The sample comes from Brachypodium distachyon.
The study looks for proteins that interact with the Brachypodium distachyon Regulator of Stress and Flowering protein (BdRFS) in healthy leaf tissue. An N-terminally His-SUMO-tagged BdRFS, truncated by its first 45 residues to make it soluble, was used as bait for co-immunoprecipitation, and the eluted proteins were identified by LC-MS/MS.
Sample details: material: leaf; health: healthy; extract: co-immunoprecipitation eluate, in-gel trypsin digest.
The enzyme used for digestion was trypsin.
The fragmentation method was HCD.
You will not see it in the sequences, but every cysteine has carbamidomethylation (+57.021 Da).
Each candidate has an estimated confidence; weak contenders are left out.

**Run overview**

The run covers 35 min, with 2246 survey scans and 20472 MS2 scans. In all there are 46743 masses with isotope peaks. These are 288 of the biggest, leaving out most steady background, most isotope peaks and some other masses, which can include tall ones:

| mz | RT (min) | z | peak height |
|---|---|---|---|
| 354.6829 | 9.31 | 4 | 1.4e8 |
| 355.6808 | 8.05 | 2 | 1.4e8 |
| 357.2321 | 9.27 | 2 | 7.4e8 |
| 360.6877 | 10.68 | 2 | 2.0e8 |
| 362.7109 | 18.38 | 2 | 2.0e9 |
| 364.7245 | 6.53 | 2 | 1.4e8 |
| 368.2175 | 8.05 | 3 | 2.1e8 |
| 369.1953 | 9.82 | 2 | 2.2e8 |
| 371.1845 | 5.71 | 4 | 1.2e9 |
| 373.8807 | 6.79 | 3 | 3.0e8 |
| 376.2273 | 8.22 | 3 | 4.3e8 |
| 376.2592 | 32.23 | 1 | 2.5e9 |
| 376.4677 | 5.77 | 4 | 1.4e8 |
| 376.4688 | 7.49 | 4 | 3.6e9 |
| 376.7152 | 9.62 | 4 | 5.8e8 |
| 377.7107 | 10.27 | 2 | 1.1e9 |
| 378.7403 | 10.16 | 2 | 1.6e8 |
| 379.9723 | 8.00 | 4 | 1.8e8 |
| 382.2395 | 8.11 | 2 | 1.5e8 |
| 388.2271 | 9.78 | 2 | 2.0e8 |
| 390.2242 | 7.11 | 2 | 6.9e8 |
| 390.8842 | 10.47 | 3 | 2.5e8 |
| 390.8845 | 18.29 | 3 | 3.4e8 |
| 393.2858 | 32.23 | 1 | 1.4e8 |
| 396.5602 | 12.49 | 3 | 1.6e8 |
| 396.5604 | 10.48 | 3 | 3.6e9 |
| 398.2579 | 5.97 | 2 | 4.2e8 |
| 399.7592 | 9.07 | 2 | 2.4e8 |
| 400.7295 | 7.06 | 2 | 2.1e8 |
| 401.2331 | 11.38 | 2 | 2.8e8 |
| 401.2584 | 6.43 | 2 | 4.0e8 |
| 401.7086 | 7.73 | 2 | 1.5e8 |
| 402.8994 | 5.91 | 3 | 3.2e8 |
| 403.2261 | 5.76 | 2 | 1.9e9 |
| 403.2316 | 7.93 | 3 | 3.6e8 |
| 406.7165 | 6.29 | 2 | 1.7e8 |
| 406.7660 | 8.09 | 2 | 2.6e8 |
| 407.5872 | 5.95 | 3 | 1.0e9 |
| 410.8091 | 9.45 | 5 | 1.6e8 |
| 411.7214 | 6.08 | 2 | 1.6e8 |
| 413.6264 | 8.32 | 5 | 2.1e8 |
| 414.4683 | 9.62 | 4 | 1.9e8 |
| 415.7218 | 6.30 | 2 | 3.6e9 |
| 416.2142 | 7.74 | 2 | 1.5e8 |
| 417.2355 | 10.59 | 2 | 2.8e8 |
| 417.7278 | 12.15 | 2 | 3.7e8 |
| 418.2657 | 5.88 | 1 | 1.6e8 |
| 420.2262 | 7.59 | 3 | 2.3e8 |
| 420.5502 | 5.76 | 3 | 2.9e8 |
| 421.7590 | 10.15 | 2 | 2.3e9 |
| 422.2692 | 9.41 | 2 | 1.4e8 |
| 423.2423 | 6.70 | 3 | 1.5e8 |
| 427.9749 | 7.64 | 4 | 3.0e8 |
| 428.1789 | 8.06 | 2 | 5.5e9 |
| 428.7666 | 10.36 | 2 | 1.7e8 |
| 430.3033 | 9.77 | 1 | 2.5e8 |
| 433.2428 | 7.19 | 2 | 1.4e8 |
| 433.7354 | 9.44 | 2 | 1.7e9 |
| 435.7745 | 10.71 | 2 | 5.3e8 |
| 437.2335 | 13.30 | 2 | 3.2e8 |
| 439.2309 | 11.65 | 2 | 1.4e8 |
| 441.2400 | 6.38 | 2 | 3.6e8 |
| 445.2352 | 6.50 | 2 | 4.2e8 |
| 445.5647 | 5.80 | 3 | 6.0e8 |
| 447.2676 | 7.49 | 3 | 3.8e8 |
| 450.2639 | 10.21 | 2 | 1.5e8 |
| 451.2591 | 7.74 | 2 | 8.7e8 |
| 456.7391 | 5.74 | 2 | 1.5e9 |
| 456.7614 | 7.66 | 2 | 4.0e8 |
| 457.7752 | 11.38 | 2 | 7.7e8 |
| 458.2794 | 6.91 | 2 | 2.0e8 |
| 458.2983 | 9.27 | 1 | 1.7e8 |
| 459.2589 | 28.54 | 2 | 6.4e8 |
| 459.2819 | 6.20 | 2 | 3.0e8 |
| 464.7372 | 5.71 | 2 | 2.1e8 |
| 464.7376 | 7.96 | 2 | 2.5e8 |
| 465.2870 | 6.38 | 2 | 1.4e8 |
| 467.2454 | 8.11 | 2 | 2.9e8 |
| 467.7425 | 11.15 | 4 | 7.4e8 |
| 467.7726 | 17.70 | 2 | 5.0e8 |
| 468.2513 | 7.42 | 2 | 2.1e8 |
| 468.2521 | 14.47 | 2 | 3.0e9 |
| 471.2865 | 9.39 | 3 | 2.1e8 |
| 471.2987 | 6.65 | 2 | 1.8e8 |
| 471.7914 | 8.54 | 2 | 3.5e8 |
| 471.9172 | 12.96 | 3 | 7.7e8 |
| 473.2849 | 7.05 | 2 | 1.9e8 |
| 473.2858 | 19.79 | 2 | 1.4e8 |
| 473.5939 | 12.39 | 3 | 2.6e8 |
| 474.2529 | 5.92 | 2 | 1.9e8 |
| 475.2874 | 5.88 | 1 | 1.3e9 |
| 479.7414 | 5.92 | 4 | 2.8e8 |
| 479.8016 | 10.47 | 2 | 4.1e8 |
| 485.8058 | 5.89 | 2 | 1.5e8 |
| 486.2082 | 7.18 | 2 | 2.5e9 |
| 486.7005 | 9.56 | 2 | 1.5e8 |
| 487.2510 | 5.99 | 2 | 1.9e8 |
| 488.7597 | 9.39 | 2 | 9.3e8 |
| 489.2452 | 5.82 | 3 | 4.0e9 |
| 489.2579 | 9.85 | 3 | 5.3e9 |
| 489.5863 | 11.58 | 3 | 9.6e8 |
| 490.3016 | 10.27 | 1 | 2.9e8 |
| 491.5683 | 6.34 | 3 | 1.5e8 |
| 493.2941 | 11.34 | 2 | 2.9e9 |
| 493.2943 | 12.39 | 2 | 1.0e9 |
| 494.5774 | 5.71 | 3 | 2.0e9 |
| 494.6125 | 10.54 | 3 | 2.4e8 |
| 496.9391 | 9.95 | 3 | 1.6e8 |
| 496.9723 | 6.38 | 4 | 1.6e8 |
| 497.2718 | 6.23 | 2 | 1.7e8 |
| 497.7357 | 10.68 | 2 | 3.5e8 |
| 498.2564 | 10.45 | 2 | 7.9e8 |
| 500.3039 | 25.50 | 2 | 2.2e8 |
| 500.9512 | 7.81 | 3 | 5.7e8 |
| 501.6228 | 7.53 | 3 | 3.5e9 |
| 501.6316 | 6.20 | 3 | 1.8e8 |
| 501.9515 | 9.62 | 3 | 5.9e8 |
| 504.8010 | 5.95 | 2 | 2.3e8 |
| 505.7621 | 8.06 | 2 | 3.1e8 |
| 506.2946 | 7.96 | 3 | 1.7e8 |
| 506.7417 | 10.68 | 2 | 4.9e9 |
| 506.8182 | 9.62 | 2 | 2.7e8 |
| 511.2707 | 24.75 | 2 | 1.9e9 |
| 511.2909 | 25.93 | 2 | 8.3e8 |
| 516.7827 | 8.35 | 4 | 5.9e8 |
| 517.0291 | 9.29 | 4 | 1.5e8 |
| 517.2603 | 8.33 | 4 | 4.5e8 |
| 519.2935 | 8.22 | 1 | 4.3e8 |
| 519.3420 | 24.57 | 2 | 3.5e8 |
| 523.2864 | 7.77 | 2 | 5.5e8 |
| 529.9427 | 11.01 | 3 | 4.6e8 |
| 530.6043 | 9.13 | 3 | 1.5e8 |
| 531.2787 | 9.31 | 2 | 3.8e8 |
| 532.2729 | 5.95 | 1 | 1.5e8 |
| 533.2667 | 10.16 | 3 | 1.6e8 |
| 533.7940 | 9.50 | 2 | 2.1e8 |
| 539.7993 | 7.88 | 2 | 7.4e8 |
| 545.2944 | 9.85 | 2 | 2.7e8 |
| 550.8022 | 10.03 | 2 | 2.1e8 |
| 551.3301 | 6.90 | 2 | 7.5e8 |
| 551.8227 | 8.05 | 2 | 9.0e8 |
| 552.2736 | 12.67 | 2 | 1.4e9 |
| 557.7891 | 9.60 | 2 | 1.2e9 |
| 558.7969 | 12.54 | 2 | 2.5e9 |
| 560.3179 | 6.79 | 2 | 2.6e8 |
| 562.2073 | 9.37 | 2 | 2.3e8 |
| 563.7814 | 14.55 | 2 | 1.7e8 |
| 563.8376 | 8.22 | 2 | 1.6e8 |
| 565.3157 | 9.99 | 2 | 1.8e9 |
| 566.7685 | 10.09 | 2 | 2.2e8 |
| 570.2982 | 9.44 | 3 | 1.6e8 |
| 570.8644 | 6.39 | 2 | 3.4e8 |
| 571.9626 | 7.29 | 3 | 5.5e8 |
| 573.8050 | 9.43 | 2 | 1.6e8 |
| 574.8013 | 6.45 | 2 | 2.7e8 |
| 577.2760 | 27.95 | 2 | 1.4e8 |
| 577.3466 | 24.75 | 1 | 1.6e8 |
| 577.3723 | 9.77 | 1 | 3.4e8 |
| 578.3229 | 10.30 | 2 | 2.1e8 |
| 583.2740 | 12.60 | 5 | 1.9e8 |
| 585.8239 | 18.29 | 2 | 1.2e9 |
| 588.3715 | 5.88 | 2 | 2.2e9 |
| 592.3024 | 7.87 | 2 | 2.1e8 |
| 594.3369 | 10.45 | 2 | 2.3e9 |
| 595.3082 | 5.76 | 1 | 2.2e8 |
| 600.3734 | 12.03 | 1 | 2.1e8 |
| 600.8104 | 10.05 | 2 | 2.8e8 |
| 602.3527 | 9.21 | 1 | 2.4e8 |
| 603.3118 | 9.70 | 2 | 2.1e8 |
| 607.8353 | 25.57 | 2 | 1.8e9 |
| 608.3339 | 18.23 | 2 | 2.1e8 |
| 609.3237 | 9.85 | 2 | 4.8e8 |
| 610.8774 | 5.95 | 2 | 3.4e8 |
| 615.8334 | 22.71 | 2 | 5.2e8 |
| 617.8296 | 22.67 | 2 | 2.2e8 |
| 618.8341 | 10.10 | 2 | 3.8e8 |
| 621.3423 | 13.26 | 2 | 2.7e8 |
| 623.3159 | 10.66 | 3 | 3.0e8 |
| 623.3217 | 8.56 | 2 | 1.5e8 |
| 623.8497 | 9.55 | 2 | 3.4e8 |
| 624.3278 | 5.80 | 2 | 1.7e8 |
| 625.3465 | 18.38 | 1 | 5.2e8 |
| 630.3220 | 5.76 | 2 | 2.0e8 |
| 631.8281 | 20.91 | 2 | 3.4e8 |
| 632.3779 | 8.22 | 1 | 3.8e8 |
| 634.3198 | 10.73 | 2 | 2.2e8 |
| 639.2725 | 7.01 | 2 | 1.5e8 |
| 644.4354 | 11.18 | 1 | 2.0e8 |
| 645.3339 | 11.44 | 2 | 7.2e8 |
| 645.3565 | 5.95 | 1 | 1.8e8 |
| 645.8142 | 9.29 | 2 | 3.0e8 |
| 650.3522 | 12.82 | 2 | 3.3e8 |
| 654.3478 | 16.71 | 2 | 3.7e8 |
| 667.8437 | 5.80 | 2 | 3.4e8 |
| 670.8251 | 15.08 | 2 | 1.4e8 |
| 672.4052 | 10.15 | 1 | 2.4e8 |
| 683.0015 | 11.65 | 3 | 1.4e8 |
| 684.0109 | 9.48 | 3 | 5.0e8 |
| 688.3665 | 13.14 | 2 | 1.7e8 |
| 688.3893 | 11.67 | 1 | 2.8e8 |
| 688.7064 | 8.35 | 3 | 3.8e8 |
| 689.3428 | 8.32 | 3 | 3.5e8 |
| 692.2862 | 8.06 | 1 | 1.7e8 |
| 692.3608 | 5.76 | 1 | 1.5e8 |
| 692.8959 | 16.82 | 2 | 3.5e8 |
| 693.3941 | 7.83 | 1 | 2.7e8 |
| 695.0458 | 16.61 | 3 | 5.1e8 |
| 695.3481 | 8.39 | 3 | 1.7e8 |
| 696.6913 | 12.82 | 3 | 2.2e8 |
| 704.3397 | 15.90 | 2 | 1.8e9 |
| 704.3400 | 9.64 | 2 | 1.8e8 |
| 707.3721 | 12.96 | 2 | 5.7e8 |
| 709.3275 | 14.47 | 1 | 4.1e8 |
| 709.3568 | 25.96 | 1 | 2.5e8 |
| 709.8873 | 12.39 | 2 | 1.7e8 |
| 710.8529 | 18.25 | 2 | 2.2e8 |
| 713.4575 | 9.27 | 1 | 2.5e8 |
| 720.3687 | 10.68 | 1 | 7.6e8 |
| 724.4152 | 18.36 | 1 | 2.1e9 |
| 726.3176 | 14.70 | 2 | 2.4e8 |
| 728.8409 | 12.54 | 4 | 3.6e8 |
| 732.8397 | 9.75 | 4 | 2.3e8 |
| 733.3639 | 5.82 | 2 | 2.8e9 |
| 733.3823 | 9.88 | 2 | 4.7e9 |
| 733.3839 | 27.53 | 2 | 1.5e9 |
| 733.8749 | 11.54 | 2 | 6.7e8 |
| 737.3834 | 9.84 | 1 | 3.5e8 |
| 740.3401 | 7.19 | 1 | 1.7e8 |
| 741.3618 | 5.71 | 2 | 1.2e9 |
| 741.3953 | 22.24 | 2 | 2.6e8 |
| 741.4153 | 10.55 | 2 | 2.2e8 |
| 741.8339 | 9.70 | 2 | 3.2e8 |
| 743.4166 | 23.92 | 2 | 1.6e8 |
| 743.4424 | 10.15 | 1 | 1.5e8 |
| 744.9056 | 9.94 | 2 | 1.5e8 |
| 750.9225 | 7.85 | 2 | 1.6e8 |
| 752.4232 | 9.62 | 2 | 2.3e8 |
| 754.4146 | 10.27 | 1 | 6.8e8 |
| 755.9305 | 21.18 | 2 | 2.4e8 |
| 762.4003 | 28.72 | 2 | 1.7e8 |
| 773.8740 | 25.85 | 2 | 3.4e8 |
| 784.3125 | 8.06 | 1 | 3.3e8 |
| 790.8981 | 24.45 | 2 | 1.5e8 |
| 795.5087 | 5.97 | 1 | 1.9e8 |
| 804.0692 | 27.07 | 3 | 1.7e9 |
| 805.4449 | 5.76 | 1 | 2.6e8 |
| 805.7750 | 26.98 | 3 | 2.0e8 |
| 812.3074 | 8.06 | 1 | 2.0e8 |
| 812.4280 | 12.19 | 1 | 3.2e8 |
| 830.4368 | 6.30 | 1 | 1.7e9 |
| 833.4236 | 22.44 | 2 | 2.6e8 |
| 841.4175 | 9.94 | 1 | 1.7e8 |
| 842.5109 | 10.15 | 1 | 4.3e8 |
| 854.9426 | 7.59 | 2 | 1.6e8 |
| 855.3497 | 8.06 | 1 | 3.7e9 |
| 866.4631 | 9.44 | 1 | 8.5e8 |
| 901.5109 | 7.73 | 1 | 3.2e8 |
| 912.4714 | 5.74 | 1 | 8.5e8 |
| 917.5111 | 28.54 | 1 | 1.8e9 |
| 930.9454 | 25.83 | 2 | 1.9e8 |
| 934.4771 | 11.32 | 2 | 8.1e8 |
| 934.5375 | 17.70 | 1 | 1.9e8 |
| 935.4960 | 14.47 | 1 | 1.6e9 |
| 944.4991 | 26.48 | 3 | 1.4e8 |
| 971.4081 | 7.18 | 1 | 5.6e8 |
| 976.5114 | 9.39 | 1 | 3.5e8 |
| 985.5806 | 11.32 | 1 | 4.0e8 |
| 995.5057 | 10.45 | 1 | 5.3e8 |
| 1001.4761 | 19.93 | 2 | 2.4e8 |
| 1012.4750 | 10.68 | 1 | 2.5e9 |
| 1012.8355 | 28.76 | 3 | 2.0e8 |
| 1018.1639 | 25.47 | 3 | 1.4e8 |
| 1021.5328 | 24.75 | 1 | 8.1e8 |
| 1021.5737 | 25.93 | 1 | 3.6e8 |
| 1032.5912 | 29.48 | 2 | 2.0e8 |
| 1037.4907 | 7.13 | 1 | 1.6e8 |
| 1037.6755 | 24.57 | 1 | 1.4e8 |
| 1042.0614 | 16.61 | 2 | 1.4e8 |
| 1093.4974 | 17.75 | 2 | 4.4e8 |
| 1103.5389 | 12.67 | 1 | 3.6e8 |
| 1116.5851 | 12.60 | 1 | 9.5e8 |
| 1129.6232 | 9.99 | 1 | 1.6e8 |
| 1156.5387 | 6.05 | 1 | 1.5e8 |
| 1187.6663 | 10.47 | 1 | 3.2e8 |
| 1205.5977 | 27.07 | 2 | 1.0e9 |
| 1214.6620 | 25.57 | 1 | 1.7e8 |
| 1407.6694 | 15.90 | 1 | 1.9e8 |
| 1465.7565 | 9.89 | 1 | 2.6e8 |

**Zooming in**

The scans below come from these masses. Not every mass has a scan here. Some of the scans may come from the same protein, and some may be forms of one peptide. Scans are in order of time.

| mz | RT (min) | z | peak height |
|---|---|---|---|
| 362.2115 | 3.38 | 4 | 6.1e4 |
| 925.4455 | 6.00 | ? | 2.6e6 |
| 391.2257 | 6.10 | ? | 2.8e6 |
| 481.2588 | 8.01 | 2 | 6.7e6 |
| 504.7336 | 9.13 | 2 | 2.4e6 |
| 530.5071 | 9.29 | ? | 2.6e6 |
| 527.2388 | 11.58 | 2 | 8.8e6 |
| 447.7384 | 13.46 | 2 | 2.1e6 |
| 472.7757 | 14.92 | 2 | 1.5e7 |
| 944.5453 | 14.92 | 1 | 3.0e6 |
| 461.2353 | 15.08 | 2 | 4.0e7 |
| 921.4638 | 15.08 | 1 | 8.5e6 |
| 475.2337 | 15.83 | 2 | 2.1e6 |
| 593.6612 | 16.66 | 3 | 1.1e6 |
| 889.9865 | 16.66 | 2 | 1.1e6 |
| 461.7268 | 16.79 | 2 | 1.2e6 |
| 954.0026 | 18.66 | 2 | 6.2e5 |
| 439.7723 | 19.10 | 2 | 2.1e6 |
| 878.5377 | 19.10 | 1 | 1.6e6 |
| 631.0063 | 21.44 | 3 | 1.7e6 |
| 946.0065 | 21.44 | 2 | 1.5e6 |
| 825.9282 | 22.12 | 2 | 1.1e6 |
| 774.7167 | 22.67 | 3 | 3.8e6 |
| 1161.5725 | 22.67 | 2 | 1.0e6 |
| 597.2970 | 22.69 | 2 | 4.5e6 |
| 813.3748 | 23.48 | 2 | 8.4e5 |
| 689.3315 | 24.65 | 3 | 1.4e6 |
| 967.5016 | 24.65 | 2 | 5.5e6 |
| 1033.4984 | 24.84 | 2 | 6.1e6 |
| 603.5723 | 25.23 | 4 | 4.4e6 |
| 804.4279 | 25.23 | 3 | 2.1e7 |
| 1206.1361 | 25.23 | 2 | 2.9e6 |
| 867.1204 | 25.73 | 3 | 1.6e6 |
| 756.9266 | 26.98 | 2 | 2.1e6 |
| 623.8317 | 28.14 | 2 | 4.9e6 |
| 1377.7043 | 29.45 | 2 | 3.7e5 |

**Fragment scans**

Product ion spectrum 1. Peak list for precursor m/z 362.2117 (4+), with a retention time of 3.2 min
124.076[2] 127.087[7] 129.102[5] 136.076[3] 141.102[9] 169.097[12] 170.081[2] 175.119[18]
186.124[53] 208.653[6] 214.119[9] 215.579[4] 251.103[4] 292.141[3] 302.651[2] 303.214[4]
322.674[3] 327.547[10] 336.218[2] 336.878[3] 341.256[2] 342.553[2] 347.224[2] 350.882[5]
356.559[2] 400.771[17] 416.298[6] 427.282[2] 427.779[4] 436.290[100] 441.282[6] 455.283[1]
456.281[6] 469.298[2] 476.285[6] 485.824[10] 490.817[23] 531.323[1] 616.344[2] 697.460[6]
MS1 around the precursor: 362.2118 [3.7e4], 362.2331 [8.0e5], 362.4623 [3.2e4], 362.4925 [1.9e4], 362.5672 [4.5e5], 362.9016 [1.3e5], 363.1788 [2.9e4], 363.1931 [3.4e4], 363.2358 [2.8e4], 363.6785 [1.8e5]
Ions assigned:
175.119 → y1
303.214 → y2
616.344 → y5
136.076 → imm(Y)
Peptide call: TARPIKYPSEKR - uncertain
From: Adenosine 5'-phosphosulfate reductase (LOC100828269, I1GU32), if the peptide is right

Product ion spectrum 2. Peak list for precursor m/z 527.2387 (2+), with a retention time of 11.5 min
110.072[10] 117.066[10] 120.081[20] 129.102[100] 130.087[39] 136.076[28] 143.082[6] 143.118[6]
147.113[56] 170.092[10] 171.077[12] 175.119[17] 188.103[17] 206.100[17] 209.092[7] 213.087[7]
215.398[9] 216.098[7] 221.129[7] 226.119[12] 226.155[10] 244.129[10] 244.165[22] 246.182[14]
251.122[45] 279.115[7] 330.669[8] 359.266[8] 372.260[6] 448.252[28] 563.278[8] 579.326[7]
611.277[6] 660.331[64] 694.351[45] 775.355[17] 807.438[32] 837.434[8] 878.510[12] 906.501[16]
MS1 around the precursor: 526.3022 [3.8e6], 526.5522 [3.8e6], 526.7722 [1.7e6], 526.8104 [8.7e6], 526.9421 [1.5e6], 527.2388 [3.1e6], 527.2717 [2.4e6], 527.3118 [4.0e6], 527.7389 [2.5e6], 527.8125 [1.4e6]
Ions assigned:
175.119 → y1
448.252 → y4
563.278 → y5
660.331 → y6
330.669 → y6++
775.355 → y7
279.115 → b2
251.122 → a2
120.081 → imm(F)
Peptide call: MFDPDVSSR - secure
From: Red chlorophyll catabolite reductase (LOC100843855, A0A2K2DFA1)

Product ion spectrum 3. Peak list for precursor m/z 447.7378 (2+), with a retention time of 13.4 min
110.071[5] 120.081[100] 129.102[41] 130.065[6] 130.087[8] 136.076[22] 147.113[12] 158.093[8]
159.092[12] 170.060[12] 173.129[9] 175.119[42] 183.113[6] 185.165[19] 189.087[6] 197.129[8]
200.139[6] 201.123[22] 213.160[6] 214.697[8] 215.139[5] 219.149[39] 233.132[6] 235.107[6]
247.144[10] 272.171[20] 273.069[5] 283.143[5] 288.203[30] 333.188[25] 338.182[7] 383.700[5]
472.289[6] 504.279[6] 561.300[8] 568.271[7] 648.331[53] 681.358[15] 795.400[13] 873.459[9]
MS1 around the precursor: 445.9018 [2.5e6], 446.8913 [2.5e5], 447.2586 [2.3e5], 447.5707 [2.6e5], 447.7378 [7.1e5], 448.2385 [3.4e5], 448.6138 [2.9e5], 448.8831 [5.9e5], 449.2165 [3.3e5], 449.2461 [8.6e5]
Ions assigned:
175.119 → y1
333.188 → y3
561.300 → y5
648.331 → y6
795.400 → y7
247.144 → b2
158.093 → y1-NH3
219.149 → a2
173.129 → internal SL-CO
183.113 → internal SL-H2O
201.123 → internal SL
235.107 → internal FS
120.081 → imm(F)
Peptide call: VFSLDTGR - secure
From: Adenosine 5'-phosphosulfate reductase (LOC100828269, I1GU32)

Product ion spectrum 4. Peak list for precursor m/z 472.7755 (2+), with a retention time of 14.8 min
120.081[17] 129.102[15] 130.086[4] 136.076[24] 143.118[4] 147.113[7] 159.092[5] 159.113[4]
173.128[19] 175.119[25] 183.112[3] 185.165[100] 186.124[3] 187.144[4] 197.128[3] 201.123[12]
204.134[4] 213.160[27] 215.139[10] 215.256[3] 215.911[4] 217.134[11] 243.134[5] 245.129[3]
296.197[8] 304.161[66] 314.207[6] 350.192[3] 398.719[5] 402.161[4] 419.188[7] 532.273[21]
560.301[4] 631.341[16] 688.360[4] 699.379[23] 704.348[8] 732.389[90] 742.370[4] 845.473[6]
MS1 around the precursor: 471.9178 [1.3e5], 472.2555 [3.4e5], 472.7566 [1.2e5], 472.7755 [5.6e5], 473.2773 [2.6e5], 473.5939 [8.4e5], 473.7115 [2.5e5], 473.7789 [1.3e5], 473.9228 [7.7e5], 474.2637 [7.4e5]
Ions assigned:
175.119 → y1
304.161 → y2
419.188 → y3
532.273 → y4
631.341 → y5
732.389 → y6
845.473 → y7
213.160 → b2
314.207 → b3
402.161 → y3-NH3
296.197 → b3-H2O
185.165 → a2
173.128 → internal TV-CO
183.112 → internal TV-H2O
187.144 → internal IT-CO
197.128 → internal IT-H2O
201.123 → internal TV
215.139 → internal IT
Peptide call: VITVLDER - secure
From: Sedoheptulose-1,7-bisphosphatase, chloroplastic (LOC100828873, I1HTG2)

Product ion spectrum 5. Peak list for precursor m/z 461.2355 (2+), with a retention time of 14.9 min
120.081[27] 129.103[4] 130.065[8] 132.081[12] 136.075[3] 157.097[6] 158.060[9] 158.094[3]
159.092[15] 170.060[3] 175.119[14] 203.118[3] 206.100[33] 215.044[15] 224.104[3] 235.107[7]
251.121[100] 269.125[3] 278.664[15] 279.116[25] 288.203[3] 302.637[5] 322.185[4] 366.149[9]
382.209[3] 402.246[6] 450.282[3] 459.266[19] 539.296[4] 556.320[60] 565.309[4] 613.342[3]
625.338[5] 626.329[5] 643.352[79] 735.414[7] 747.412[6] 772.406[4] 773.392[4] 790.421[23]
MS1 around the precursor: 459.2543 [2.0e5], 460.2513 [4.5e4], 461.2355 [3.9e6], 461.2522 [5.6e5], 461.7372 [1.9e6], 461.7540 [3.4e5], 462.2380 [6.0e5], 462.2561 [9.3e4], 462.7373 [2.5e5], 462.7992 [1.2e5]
Ions assigned:
175.119 → y1
288.203 → y2
402.246 → y3
459.266 → y4
556.320 → y5
278.664 → y5++
643.352 → y6
790.421 → y7
279.116 → b2
366.149 → b3
158.094 → y1-NH3
539.296 → y5-NH3
625.338 → y6-H2O
626.329 → y6-NH3
772.406 → y7-H2O
773.392 → y7-NH3
251.121 → a2
235.107 → internal FS
269.125 → internal PGN
382.209 → internal PGNL
120.081 → imm(F)
Peptide call: MFSPGNLR - secure
From: Sedoheptulose-1,7-bisphosphatase, chloroplastic (LOC100828873, I1HTG2)

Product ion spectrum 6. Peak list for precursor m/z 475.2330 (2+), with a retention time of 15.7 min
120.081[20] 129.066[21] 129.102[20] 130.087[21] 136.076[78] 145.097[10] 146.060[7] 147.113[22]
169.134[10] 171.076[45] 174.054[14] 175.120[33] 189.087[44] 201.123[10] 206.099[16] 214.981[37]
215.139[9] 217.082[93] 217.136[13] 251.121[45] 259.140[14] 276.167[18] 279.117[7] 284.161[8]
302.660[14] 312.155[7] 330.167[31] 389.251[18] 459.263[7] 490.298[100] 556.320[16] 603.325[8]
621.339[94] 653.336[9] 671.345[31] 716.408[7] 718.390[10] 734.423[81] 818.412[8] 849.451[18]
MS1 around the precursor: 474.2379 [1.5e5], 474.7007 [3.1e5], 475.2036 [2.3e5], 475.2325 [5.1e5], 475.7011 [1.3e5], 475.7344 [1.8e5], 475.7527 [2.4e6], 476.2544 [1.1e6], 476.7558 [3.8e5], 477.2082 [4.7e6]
Relative to scan 5, the neutral mass is about 28.00 Da heavier. The peaks in common include that scan's b2, y1, y4 and y5. Shifted by that mass: scan 5's y6 to 671.345, y7 to 818.412.
Ions assigned:
175.120 → y1
459.263 → y4
556.320 → y5
671.345 → y6
818.412 → y7
279.117 → b2
653.336 → y6-H2O
251.121 → a2
120.081 → imm(F)
Peptide call: MFS[Formyl]PGNLR - favoured
From: Sedoheptulose-1,7-bisphosphatase, chloroplastic (LOC100828873, I1HTG2), if the peptide is right

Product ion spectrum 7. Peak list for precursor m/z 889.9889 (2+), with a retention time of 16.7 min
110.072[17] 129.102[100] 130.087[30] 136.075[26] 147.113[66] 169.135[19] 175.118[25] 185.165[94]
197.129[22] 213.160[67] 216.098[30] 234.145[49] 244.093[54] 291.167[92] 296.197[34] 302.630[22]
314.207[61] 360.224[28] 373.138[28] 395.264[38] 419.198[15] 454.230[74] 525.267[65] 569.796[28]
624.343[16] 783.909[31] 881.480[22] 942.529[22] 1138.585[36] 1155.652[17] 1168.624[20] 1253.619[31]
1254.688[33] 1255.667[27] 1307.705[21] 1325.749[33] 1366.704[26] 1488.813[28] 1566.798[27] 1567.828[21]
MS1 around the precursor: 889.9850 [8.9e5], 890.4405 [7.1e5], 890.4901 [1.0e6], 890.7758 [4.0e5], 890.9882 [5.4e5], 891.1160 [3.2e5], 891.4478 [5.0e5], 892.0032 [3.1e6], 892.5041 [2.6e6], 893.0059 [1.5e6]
Against scan 4, the neutral mass is about 834.43 Da heavier. The peaks in common include that scan's b2 and b3. Shifted by that mass: that scan's y2 to 1138.585 (y10 here), y3 to 1253.619 (y11 here), y4 to 1366.704 (y12 here), y6 to 1566.798 (y14 here).
Ions assigned:
147.113 → y1
234.145 → y2
291.167 → y3
454.230 → y4
525.267 → y5
624.343 → y6
1138.585 → y10
569.796 → y10++
1253.619 → y11
1366.704 → y12
1566.798 → y14
783.909 → y14++
213.160 → b2
314.207 → b3
1325.749 → b12
1488.813 → b13
129.102 → y1-H2O
130.087 → y1-NH3
296.197 → b3-H2O
395.264 → b4-H2O
185.165 → a2
881.480 → parent-NH3++
136.075 → imm(Y)
Peptide call: VITVLDERTQVAYGSK - secure
From: Sedoheptulose-1,7-bisphosphatase, chloroplastic (LOC100828873, I1HTG2)

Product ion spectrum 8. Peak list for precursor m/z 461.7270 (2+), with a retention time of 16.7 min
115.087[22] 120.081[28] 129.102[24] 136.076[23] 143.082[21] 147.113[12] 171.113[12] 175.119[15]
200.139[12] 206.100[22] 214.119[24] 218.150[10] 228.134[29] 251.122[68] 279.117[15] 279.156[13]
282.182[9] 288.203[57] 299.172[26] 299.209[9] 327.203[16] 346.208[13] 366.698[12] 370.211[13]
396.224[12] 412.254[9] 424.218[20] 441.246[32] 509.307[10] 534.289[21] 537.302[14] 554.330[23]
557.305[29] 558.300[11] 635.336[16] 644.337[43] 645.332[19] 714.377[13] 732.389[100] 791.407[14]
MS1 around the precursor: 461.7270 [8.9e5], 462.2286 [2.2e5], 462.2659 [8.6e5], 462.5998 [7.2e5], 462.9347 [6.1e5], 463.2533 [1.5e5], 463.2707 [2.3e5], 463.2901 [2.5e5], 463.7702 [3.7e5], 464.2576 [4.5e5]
Compared with scan 5, the neutral mass is about 0.98 Da heavier. Shared peaks include scan 5's b2, y1 and y2. Shifted by that mass, divided by the ion's charge: scan 5's y5 to 557.305, y5++ to 279.156, y6 to 644.337, y7 to 791.407.
Ions assigned:
175.119 → y1
288.203 → y2
557.305 → y5
279.156 → y5++
644.337 → y6
791.407 → y7
279.117 → b2
251.122 → a2
120.081 → imm(F)
Peptide call: MFSPGN[Deamidated]LR - secure
From: Sedoheptulose-1,7-bisphosphatase, chloroplastic (LOC100828873, I1HTG2)

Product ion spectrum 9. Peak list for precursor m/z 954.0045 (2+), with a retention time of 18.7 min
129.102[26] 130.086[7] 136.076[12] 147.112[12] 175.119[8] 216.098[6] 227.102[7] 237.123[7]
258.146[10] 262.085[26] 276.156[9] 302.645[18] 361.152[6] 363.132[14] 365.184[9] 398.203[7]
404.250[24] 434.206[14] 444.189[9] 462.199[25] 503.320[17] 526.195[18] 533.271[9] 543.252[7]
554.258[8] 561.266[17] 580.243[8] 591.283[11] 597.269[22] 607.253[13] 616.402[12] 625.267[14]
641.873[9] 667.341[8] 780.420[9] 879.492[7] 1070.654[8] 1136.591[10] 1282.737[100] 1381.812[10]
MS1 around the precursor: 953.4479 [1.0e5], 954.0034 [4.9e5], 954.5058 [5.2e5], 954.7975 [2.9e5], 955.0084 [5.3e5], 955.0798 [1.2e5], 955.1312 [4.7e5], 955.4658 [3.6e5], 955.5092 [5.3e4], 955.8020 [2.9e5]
Ions assigned:
147.112 → y1
276.156 → y2
404.250 → y3
503.320 → y4
616.402 → y5
1070.654 → y9
1282.737 → y11
641.873 → y11++
1381.812 → y12
526.195 → b5
625.267 → b6
129.102 → y1-H2O
130.086 → y1-NH3
258.146 → y2-H2O
361.152 → b4-H2O
462.199 → b5-CH4SO
561.266 → b6-CH4SO
607.253 → b6-H2O
237.123 → a2
597.269 → a6
216.098 → internal TGG
262.085 → internal GGM[Oxidation]
363.132 → internal TGGM[Oxidation]
554.258 → internal PDVNQ
667.341 → internal PDVNQI
136.076 → imm(Y)
Peptide call: YTGGM[Oxidation]VPDVNQIIVKEK - secure
From: Sedoheptulose-1,7-bisphosphatase, chloroplastic (LOC100828873, I1HTG2)

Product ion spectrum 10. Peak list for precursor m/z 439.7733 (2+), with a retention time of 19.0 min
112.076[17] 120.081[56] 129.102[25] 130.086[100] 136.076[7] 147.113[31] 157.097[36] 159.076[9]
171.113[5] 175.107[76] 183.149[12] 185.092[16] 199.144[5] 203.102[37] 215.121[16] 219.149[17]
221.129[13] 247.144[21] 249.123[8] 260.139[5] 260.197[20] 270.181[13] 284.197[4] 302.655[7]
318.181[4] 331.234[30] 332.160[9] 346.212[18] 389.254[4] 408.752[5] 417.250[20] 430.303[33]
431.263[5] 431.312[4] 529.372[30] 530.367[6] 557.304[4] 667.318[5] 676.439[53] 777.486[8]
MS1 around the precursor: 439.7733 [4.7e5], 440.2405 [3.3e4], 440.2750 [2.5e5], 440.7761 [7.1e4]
Ions assigned:
147.113 → y1
260.197 → y2
331.234 → y3
430.303 → y4
529.372 → y5
676.439 → y6
777.486 → y7
203.102 → b2
129.102 → y1-H2O
130.086 → y1-NH3
185.092 → b2-H2O
332.160 → b3-H2O
175.107 → a2
171.113 → internal VA
199.144 → internal VV
219.149 → internal FV-CO
221.129 → internal TF-CO
247.144 → internal FV
249.123 → internal TF
270.181 → internal VVA
284.197 → internal VAL
346.212 → internal FVV
417.250 → internal FVVA
120.081 → imm(F)
Peptide call: TTFVVALK - secure
From: Sedoheptulose-1,7-bisphosphatase, chloroplastic (LOC100828873, I1HTG2)

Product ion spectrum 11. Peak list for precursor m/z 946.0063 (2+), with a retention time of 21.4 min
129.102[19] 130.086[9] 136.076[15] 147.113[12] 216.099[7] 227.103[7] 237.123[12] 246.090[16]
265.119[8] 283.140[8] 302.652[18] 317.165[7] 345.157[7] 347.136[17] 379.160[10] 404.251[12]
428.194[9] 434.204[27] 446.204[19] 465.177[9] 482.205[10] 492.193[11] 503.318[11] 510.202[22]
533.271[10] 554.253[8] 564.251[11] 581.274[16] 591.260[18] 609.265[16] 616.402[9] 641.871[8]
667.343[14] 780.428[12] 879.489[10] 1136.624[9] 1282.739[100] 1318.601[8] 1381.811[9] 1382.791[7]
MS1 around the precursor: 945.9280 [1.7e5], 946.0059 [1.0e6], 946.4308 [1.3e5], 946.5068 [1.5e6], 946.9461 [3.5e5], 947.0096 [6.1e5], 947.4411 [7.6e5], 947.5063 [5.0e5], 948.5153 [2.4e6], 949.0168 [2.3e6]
Against scan 9, the neutral mass is about 16.00 Da lighter. The peaks in common include that scan's y1, y3, y4, y5, y11, y11++ and y12. Moved by the same mass: scan 9's b5 to 510.202, b6 to 609.265.
Ions assigned:
147.113 → y1
404.251 → y3
503.318 → y4
616.402 → y5
1282.739 → y11
641.871 → y11++
1381.811 → y12
265.119 → b2
379.160 → b4
510.202 → b5
609.265 → b6
129.102 → y1-H2O
130.086 → y1-NH3
492.193 → b5-H2O
591.260 → b6-H2O
237.123 → a2
482.205 → a5
581.274 → a6
216.099 → internal TGG
246.090 → internal GGM
345.157 → internal GGMV
347.136 → internal TGGM
554.253 → internal PDVNQ
667.343 → internal PDVNQI
136.076 → imm(Y)
Peptide call: YTGGMVPDVNQIIVKEK - secure
From: Sedoheptulose-1,7-bisphosphatase, chloroplastic (LOC100828873, I1HTG2)

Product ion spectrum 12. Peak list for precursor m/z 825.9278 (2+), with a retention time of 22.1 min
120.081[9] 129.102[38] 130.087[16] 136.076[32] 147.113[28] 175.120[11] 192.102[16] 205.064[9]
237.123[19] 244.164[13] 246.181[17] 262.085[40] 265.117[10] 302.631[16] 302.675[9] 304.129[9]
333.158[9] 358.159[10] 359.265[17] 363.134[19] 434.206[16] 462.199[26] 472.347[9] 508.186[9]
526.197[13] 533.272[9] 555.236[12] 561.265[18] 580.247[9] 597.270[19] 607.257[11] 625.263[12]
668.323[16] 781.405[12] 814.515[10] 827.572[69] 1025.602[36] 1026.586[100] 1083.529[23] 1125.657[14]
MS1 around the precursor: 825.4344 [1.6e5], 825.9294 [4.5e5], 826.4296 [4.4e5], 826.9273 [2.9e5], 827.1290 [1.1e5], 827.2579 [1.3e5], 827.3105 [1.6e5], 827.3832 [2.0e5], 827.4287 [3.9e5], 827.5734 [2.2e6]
Relative to scan 9, the neutral mass is about 256.15 Da lighter. The peaks in common include that scan's b5, b6 and y1. Moved by the same mass: that scan's y9 to 814.515 (y7 here), y11 to 1026.586 (y9 here), y12 to 1125.657 (y10 here).
Ions assigned:
147.113 → y1
246.181 → y2
359.265 → y3
472.347 → y4
814.515 → y7
1026.586 → y9
1125.657 → y10
265.117 → b2
526.197 → b5
625.263 → b6
129.102 → y1-H2O
130.087 → y1-NH3
304.129 → b3-H2O
462.199 → b5-CH4SO
508.186 → b5-H2O
561.265 → b6-CH4SO
607.257 → b6-H2O
237.123 → a2
597.270 → a6
205.064 → internal GM[Oxidation]
262.085 → internal GGM[Oxidation]
363.134 → internal TGGM[Oxidation]
668.323 → internal PDVN[Deamidated]QI
136.076 → imm(Y)
Peptide call: YTGGM[Oxidation]VPDVN[Deamidated]QIIVK - uncertain or YTGGM[Oxidation]VPDVNQ[Deamidated]IIVK - uncertain
The peaks do not settle the modification site.
From: Sedoheptulose-1,7-bisphosphatase, chloroplastic (LOC100828873, I1HTG2)

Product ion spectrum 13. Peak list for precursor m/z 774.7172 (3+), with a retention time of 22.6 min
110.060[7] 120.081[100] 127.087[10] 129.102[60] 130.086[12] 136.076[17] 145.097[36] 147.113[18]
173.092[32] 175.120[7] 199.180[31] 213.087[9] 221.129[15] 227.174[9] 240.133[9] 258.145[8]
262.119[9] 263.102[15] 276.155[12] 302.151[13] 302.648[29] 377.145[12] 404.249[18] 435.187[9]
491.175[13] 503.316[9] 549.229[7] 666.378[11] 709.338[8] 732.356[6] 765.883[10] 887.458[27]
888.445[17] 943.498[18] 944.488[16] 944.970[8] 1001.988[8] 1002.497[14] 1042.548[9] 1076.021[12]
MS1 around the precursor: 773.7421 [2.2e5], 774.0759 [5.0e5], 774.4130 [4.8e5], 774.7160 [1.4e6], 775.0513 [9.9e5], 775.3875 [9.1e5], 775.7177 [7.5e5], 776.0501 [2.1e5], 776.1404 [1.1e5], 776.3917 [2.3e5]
Ions assigned:
147.113 → y1
276.155 → y2
404.249 → y3
503.316 → y4
666.378 → y5
943.498 → y7
1042.548 → y8
887.458 → y14++
944.488 → y15++
1001.988 → y16++
173.092 → b2
435.187 → b4
549.229 → b5
129.102 → y1-H2O
130.086 → y1-NH3
258.145 → y2-H2O
302.151 → b3-H2O
145.097 → a2
213.087 → internal PD
263.102 → internal FD
377.145 → internal FDN
491.175 → internal PDYD
732.356 → internal PDYDKL
120.081 → imm(F)
136.076 → imm(Y)
1002.497 → y16++ M+1
Peptide call: ATFDNPDYDKLVNYYVKEK - secure
From: Sedoheptulose-1,7-bisphosphatase, chloroplastic (LOC100828873, I1HTG2)

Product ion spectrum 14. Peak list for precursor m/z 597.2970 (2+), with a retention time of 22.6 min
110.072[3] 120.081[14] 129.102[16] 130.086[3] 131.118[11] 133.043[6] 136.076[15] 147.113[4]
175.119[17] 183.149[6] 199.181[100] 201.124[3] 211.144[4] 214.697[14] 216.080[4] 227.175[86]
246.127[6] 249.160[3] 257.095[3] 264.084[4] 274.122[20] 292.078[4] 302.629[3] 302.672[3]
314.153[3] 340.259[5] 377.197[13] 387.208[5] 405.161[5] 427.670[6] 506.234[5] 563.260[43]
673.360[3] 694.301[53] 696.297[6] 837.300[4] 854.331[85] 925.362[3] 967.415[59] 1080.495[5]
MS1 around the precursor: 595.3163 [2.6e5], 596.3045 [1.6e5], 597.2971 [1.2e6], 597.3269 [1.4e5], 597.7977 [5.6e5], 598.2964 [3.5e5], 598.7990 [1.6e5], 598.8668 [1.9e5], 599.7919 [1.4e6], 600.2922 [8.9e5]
Ions assigned:
175.119 → y1
377.197 → y3
506.234 → y4
563.260 → y5
694.301 → y6
854.331 → y7
427.670 → y7++
967.415 → y8
1080.495 → y9
227.175 → b2
340.259 → b3
837.300 → y7-NH3
199.181 → a2
246.127 → internal IC-CO
264.084 → internal CM-CO
274.122 → internal IC
292.078 → internal CM
387.208 → internal LIC
405.161 → internal ICM
133.043 → imm(C(cam))
Peptide call: LLICMGEAMR - secure
From: Sedoheptulose-1,7-bisphosphatase, chloroplastic (LOC100828873, I1HTG2)

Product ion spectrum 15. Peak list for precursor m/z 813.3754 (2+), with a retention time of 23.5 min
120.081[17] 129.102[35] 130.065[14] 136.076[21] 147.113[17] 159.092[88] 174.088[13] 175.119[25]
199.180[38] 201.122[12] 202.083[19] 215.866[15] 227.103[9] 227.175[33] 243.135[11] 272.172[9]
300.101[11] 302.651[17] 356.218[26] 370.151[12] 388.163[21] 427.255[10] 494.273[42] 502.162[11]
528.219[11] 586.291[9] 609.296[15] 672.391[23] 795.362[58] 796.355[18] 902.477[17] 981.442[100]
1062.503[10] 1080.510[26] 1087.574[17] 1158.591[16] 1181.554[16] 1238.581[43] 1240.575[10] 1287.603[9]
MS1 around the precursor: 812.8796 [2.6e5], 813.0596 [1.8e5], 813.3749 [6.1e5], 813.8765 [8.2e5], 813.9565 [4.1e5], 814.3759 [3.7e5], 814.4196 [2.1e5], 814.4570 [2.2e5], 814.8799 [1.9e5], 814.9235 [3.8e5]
Ions assigned:
175.119 → y1
494.273 → y4
609.296 → y5
795.362 → y7
981.442 → y8
1080.510 → y9
1181.554 → y10
1238.581 → y11
202.083 → b2
388.163 → b3
1062.503 → y9-H2O
370.151 → b3-H2O
528.219 → b5-H2O
174.088 → a2
201.122 → internal TV
136.076 → imm(Y)
159.092 → imm(W)
Peptide call: NSWGTVWGEDGYVR - secure
From: Oryzain alpha chain (LOC100831807, I1J2L7)

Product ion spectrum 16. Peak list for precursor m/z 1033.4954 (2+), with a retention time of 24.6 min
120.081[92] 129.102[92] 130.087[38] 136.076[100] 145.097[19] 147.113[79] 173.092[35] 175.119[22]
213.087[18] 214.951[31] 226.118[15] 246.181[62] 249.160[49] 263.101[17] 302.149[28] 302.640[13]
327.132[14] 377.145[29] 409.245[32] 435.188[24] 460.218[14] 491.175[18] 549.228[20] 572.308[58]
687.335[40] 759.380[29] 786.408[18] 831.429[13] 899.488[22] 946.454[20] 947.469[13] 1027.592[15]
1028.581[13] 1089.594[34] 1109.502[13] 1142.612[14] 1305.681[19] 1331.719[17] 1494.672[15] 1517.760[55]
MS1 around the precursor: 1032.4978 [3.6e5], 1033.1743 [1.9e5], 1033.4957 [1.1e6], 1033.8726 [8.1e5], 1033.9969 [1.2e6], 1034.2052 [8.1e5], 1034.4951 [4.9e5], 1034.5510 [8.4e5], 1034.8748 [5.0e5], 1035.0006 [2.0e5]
Relative to scan 13, the neutral mass is about 256.15 Da lighter. Shared peaks include scan 13's b2, b4, b5 and y1. Moved by the same mass, divided by the ion's charge: scan 13's y7 to 687.335 (y5 here), y8 to 786.408 (y6 here), y14++ to 759.380 (y12++ here).
Ions assigned:
147.113 → y1
246.181 → y2
409.245 → y3
572.308 → y4
687.335 → y5
786.408 → y6
899.488 → y7
1027.592 → y8
1142.612 → y9
1305.681 → y10
1517.760 → y12
759.380 → y12++
173.092 → b2
435.188 → b4
549.228 → b5
1494.672 → b13
129.102 → y1-H2O
130.087 → y1-NH3
302.149 → b3-H2O
145.097 → a2
213.087 → internal PD
263.101 → internal FD
327.132 → internal YY
377.145 → internal FDN
491.175 → internal PDYD
120.081 → imm(F)
136.076 → imm(Y)
Peptide call: ATFDNPDYDKLVN[Deamidated]YYVK - secure
From: Sedoheptulose-1,7-bisphosphatase, chloroplastic (LOC100828873, I1HTG2)

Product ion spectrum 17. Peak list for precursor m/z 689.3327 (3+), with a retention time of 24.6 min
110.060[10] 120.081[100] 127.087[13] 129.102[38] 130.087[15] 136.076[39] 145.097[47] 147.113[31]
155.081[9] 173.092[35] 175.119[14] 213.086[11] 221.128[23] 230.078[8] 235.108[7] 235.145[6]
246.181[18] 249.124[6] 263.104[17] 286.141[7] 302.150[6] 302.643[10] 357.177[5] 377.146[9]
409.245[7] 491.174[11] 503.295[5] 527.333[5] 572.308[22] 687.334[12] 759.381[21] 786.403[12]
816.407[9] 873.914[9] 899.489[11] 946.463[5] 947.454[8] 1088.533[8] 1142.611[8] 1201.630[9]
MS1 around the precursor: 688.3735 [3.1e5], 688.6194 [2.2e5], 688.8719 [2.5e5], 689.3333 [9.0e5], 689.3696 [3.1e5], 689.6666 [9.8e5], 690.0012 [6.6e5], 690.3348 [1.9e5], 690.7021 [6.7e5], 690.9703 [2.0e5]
The same neutral mass as scan 16, at another charge and at about the same time. Shared peaks include that scan's y2, y3, y4, y5, y6, y7, y9 and y12++.
Ions assigned:
147.113 → y1
246.181 → y2
409.245 → y3
572.308 → y4
687.334 → y5
786.403 → y6
899.489 → y7
1142.611 → y9
759.381 → y12++
816.407 → y13++
873.914 → y14++
947.454 → y15++
173.092 → b2
129.102 → y1-H2O
130.087 → y1-NH3
155.081 → b2-H2O
302.150 → b3-H2O
145.097 → a2
213.086 → internal PD
221.128 → internal TF-CO
230.078 → internal DN
235.108 → internal FD-CO
249.124 → internal TF
263.104 → internal FD
377.146 → internal FDN
491.174 → internal PDYD
120.081 → imm(F)
136.076 → imm(Y)
Peptide call: ATFDNPDYDKLVN[Deamidated]YYVK - secure
From: Sedoheptulose-1,7-bisphosphatase, chloroplastic (LOC100828873, I1HTG2)

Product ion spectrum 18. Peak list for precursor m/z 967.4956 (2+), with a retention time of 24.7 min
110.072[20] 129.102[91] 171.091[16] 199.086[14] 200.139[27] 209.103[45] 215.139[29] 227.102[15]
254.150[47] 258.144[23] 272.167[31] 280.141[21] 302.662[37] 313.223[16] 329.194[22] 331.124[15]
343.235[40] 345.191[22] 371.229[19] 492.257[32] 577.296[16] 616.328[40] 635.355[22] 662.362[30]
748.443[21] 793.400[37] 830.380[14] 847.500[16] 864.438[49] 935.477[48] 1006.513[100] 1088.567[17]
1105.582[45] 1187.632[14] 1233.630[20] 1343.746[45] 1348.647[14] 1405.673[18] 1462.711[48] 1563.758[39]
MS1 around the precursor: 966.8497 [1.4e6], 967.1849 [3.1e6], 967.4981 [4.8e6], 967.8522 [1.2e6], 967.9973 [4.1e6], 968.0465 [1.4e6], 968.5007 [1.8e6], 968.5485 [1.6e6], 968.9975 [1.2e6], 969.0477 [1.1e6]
Ions assigned:
329.194 → y3
492.257 → y4
662.362 → y6
793.400 → y7
864.438 → y8
935.477 → y9
1006.513 → y10
1105.582 → y11
1233.630 → y12
1462.711 → y15
1563.758 → y16
215.139 → b2
371.229 → b4
254.150 → b3-H2O
343.235 → a4
258.144 → internal TGV
331.124 → internal TGGD
Peptide call: LTGVTGGDQVAAAMGIYGPR - secure
From: Sedoheptulose-1,7-bisphosphatase, chloroplastic (LOC100828873, I1HTG2)

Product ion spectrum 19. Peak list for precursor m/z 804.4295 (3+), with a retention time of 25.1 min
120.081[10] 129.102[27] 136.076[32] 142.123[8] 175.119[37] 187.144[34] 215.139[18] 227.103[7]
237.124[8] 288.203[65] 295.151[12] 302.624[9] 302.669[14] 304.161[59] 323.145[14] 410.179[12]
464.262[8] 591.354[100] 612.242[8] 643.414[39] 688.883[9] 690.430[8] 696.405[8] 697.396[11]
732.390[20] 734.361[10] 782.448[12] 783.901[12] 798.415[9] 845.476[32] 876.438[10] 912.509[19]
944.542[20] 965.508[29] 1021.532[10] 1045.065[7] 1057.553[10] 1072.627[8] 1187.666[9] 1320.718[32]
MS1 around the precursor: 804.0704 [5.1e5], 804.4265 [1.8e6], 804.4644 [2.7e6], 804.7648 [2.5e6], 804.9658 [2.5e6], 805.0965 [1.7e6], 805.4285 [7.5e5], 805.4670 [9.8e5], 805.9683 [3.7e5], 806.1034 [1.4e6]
Against scan 4, the neutral mass is about 1466.73 Da heavier. Shared peaks include that scan's y1, y2, y6 and y7.
Ions assigned:
175.119 → y1
304.161 → y2
732.390 → y6
845.476 → y7
944.542 → y8
1072.627 → y9
1187.666 → y10
1045.065 → y19++
323.145 → b4
410.179 → b5
612.242 → b7
734.361 → b15++
783.901 → b16++
464.262 → y8-NH3++
295.151 → a4
798.415 → parent-H2O+++
Peptide call: AGGHSSDGKQSVLDKVITVLDER - probable
From: Sedoheptulose-1,7-bisphosphatase, chloroplastic (LOC100828873, I1HTG2)

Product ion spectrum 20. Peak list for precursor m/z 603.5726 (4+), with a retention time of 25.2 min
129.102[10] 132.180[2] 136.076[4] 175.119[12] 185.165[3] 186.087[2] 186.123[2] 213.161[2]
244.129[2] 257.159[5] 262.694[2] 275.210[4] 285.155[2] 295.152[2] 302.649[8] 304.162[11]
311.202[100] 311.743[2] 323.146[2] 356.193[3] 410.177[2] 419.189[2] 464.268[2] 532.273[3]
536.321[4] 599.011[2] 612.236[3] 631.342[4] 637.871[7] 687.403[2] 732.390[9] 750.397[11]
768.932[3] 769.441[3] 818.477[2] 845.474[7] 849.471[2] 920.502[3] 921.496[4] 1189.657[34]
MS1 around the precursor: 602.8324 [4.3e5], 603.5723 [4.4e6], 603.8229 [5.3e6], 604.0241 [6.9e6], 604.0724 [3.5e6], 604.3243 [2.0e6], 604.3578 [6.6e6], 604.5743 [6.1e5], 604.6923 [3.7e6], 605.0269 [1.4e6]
Same neutral mass as scan 19, in a different charge state and at about the same time. Recurring here: that scan's b4, b5, b7, y1, y2, y6 and y7.
Ions assigned:
175.119 → y1
304.162 → y2
419.189 → y3
532.273 → y4
631.342 → y5
732.390 → y6
845.474 → y7
186.087 → b3
323.146 → b4
410.177 → b5
612.236 → b7
295.152 → a4
Peptide call: AGGHSSDGKQSVLDKVITVLDER - secure
From: Sedoheptulose-1,7-bisphosphatase, chloroplastic (LOC100828873, I1HTG2)
Another precursor seems to contribute: GAGVAVPMFSIR, charge 2, m/z 602.83; its peaks: b4 285.155, b5 356.193, y6 750.397, y7 849.471, y8 920.502

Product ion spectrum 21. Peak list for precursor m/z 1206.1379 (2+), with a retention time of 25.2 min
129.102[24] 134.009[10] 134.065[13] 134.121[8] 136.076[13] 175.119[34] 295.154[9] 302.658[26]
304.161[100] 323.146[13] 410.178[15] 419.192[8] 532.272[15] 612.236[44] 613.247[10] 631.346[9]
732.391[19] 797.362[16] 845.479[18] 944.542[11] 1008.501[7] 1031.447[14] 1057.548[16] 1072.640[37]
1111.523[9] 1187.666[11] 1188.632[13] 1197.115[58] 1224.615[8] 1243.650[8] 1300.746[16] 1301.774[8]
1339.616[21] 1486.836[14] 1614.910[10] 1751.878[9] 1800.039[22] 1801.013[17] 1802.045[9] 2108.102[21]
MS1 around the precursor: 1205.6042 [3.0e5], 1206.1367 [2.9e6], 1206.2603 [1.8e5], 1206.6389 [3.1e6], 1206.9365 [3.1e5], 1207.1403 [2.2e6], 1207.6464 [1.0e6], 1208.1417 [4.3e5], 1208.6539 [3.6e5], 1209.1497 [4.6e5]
The same neutral mass as scan 20, in a different charge state and at about the same time. The peaks in common include scan 20's b7, y1, y2, y3, y4, y5, y6 and y7.
Ions assigned:
175.119 → y1
304.161 → y2
419.192 → y3
532.272 → y4
631.346 → y5
732.391 → y6
845.479 → y7
944.542 → y8
1072.640 → y9
1187.666 → y10
1300.746 → y11
1486.836 → y13
1614.910 → y14
1800.039 → y16
323.146 → b4
410.178 → b5
612.236 → b7
797.362 → b9
1111.523 → b12
1224.615 → b13
1339.616 → b14
2108.102 → b21
295.154 → a4
1197.115 → parent-H2O++
Peptide call: AGGHSSDGKQSVLDKVITVLDER - secure
From: Sedoheptulose-1,7-bisphosphatase, chloroplastic (LOC100828873, I1HTG2)

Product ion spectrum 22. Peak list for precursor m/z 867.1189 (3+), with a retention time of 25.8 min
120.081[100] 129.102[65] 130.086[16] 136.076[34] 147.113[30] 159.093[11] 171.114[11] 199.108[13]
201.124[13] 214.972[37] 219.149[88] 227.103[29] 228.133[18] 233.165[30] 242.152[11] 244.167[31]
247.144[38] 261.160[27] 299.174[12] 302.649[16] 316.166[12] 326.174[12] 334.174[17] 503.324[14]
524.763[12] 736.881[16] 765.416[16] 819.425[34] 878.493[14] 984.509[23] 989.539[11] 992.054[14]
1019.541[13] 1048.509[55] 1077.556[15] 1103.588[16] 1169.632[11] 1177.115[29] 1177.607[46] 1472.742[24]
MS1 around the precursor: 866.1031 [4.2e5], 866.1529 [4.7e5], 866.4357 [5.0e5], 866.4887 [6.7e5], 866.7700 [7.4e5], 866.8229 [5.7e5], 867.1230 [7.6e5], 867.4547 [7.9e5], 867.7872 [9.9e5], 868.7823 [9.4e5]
Ions assigned:
147.113 → y1
503.324 → y4
765.416 → y6
878.493 → y7
1169.632 → y9
1019.541 → y17++
1177.115 → y20++
247.144 → b2
334.174 → b3
989.539 → b9
1103.588 → b10
129.102 → y1-H2O
130.086 → y1-NH3
316.166 → b3-H2O
219.149 → a2
199.108 → internal PE-CO
201.124 → internal SL
227.103 → internal PE
228.133 → internal LN
233.165 → internal LF-CO
242.152 → internal QL
261.160 → internal LF
120.081 → imm(F)
136.076 → imm(Y)
1177.607 → y20++ M+1
Peptide call: VFSLDTGRLNPETYQLFDKVEK - probable
From: Adenosine 5'-phosphosulfate reductase (LOC100828269, I1GU32)

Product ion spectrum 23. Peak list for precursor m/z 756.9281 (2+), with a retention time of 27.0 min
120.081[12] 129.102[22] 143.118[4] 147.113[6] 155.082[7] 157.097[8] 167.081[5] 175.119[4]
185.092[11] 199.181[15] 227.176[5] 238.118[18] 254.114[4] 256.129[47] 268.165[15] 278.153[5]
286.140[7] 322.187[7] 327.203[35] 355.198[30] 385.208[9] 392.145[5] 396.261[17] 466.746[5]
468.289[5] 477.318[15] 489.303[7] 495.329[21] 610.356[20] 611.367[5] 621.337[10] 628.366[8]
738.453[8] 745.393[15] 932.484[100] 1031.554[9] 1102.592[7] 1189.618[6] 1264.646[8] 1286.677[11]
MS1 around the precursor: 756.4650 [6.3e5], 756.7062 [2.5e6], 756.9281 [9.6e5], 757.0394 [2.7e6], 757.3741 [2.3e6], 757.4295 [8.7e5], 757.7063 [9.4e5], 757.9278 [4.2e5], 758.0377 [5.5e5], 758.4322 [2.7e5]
Ions assigned:
175.119 → y1
322.187 → y2
621.337 → y5
932.484 → y8
466.746 → y8++
1031.554 → y9
1102.592 → y10
1189.618 → y11
1286.677 → y12
227.176 → b2
199.181 → a2
238.118 → internal PSA-H2O
256.129 → internal PSA
268.165 → internal AVP
286.140 → internal DVA
355.198 → internal PSAV
385.208 → internal VDVA
120.081 → imm(F)
Peptide call: LLPSAVPVDVAEFR - secure
From: Red chlorophyll catabolite reductase (LOC100843855, A0A2K2DFA1)

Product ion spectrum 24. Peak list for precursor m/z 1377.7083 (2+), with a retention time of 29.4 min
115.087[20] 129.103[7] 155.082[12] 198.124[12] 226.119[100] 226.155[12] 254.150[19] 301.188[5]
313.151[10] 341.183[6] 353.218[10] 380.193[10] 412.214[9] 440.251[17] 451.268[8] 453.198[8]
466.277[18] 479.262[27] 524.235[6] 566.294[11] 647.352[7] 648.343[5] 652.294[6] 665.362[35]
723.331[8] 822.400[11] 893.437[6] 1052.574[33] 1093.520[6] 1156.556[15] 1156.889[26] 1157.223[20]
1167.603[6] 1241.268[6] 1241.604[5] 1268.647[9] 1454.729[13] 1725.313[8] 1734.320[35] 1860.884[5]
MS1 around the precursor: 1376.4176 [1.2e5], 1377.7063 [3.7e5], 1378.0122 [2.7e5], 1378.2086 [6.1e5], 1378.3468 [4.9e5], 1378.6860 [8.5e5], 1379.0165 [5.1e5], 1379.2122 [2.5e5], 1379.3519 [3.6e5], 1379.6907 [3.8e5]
Ions assigned: no ion series assigned
Peptide call: unidentified

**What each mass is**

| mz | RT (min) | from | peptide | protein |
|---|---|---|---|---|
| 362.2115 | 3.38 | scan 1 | TARPIKYPSEKR (only a guess) | Adenosine 5'-phosphosulfate reductase (I1GU32), if the peptide is right |
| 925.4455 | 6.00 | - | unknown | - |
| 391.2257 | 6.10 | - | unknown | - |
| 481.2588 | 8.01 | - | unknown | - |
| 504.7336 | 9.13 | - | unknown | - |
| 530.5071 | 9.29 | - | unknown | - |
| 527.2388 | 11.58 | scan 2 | MFDPDVSSR | Red chlorophyll catabolite reductase (A0A2K2DFA1) |
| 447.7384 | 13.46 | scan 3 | VFSLDTGR | Adenosine 5'-phosphosulfate reductase (I1GU32) |
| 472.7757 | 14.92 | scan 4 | VITVLDER | Sedoheptulose-1,7-bisphosphatase, chloroplastic (I1HTG2) |
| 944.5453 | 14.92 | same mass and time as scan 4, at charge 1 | VITVLDER | Sedoheptulose-1,7-bisphosphatase, chloroplastic (I1HTG2) |
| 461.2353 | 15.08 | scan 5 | MFSPGNLR | Sedoheptulose-1,7-bisphosphatase, chloroplastic (I1HTG2) |
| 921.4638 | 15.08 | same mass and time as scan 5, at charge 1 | MFSPGNLR | Sedoheptulose-1,7-bisphosphatase, chloroplastic (I1HTG2) |
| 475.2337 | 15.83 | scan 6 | MFS[Formyl]PGNLR (uncertain) | Sedoheptulose-1,7-bisphosphatase, chloroplastic (I1HTG2), if the peptide is right |
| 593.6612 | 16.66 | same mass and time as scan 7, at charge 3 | VITVLDERTQVAYGSK | Sedoheptulose-1,7-bisphosphatase, chloroplastic (I1HTG2) |
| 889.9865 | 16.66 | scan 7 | VITVLDERTQVAYGSK | Sedoheptulose-1,7-bisphosphatase, chloroplastic (I1HTG2) |
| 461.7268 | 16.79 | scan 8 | MFSPGN[Deamidated]LR | Sedoheptulose-1,7-bisphosphatase, chloroplastic (I1HTG2) |
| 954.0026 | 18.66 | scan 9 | YTGGM[Oxidation]VPDVNQIIVKEK | Sedoheptulose-1,7-bisphosphatase, chloroplastic (I1HTG2) |
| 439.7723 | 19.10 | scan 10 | TTFVVALK | Sedoheptulose-1,7-bisphosphatase, chloroplastic (I1HTG2) |
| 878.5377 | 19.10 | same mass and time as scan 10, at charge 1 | TTFVVALK | Sedoheptulose-1,7-bisphosphatase, chloroplastic (I1HTG2) |
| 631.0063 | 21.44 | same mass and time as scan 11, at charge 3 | YTGGMVPDVNQIIVKEK | Sedoheptulose-1,7-bisphosphatase, chloroplastic (I1HTG2) |
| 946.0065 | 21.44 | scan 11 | YTGGMVPDVNQIIVKEK | Sedoheptulose-1,7-bisphosphatase, chloroplastic (I1HTG2) |
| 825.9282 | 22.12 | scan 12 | YTGGM[Oxidation]VPDVN[Deamidated]QIIVK (site uncertain) | Sedoheptulose-1,7-bisphosphatase, chloroplastic (I1HTG2) |
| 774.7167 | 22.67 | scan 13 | ATFDNPDYDKLVNYYVKEK | Sedoheptulose-1,7-bisphosphatase, chloroplastic (I1HTG2) |
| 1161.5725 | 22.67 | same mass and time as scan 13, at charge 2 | ATFDNPDYDKLVNYYVKEK | Sedoheptulose-1,7-bisphosphatase, chloroplastic (I1HTG2) |
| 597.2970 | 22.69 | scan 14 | LLICMGEAMR | Sedoheptulose-1,7-bisphosphatase, chloroplastic (I1HTG2) |
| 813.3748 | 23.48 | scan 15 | NSWGTVWGEDGYVR | Oryzain alpha chain (I1J2L7) |
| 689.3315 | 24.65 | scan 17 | ATFDNPDYDKLVN[Deamidated]YYVK | Sedoheptulose-1,7-bisphosphatase, chloroplastic (I1HTG2) |
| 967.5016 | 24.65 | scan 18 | LTGVTGGDQVAAAMGIYGPR | Sedoheptulose-1,7-bisphosphatase, chloroplastic (I1HTG2) |
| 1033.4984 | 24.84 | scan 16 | ATFDNPDYDKLVN[Deamidated]YYVK | Sedoheptulose-1,7-bisphosphatase, chloroplastic (I1HTG2) |
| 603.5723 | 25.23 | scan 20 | AGGHSSDGKQSVLDKVITVLDER | Sedoheptulose-1,7-bisphosphatase, chloroplastic (I1HTG2) |
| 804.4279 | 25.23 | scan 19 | AGGHSSDGKQSVLDKVITVLDER | Sedoheptulose-1,7-bisphosphatase, chloroplastic (I1HTG2) |
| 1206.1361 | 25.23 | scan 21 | AGGHSSDGKQSVLDKVITVLDER | Sedoheptulose-1,7-bisphosphatase, chloroplastic (I1HTG2) |
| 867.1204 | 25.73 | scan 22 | VFSLDTGRLNPETYQLFDKVEK | Adenosine 5'-phosphosulfate reductase (I1GU32) |
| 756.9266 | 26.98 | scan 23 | LLPSAVPVDVAEFR | Red chlorophyll catabolite reductase (A0A2K2DFA1) |
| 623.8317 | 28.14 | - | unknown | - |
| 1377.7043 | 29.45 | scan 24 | unknown | - |

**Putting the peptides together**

- Scans 2 and 23: 2 peptides of Red chlorophyll catabolite reductase (LOC100843855, A0A2K2DFA1). These scans cover residues 93-106 and 309-317 of its 329 residues.
- Scans 3 and 22: 2 peptides of Adenosine 5'-phosphosulfate reductase (LOC100828269, I1GU32). These scans cover residues 139-160 of its 463 residues. Scan 1 may belong here too.
- Scans 4, 5, 7, 8, 9, 10, 11, 12, 13, 14, 16, 17, 18, 19, 20 and 21: 11 peptides of Sedoheptulose-1,7-bisphosphatase, chloroplastic (LOC100828873, I1HTG2). These scans cover residues 93-102, 200-227, 257-283, 288-304 and 335-365 of its 391 residues. Scan 6 may belong here too.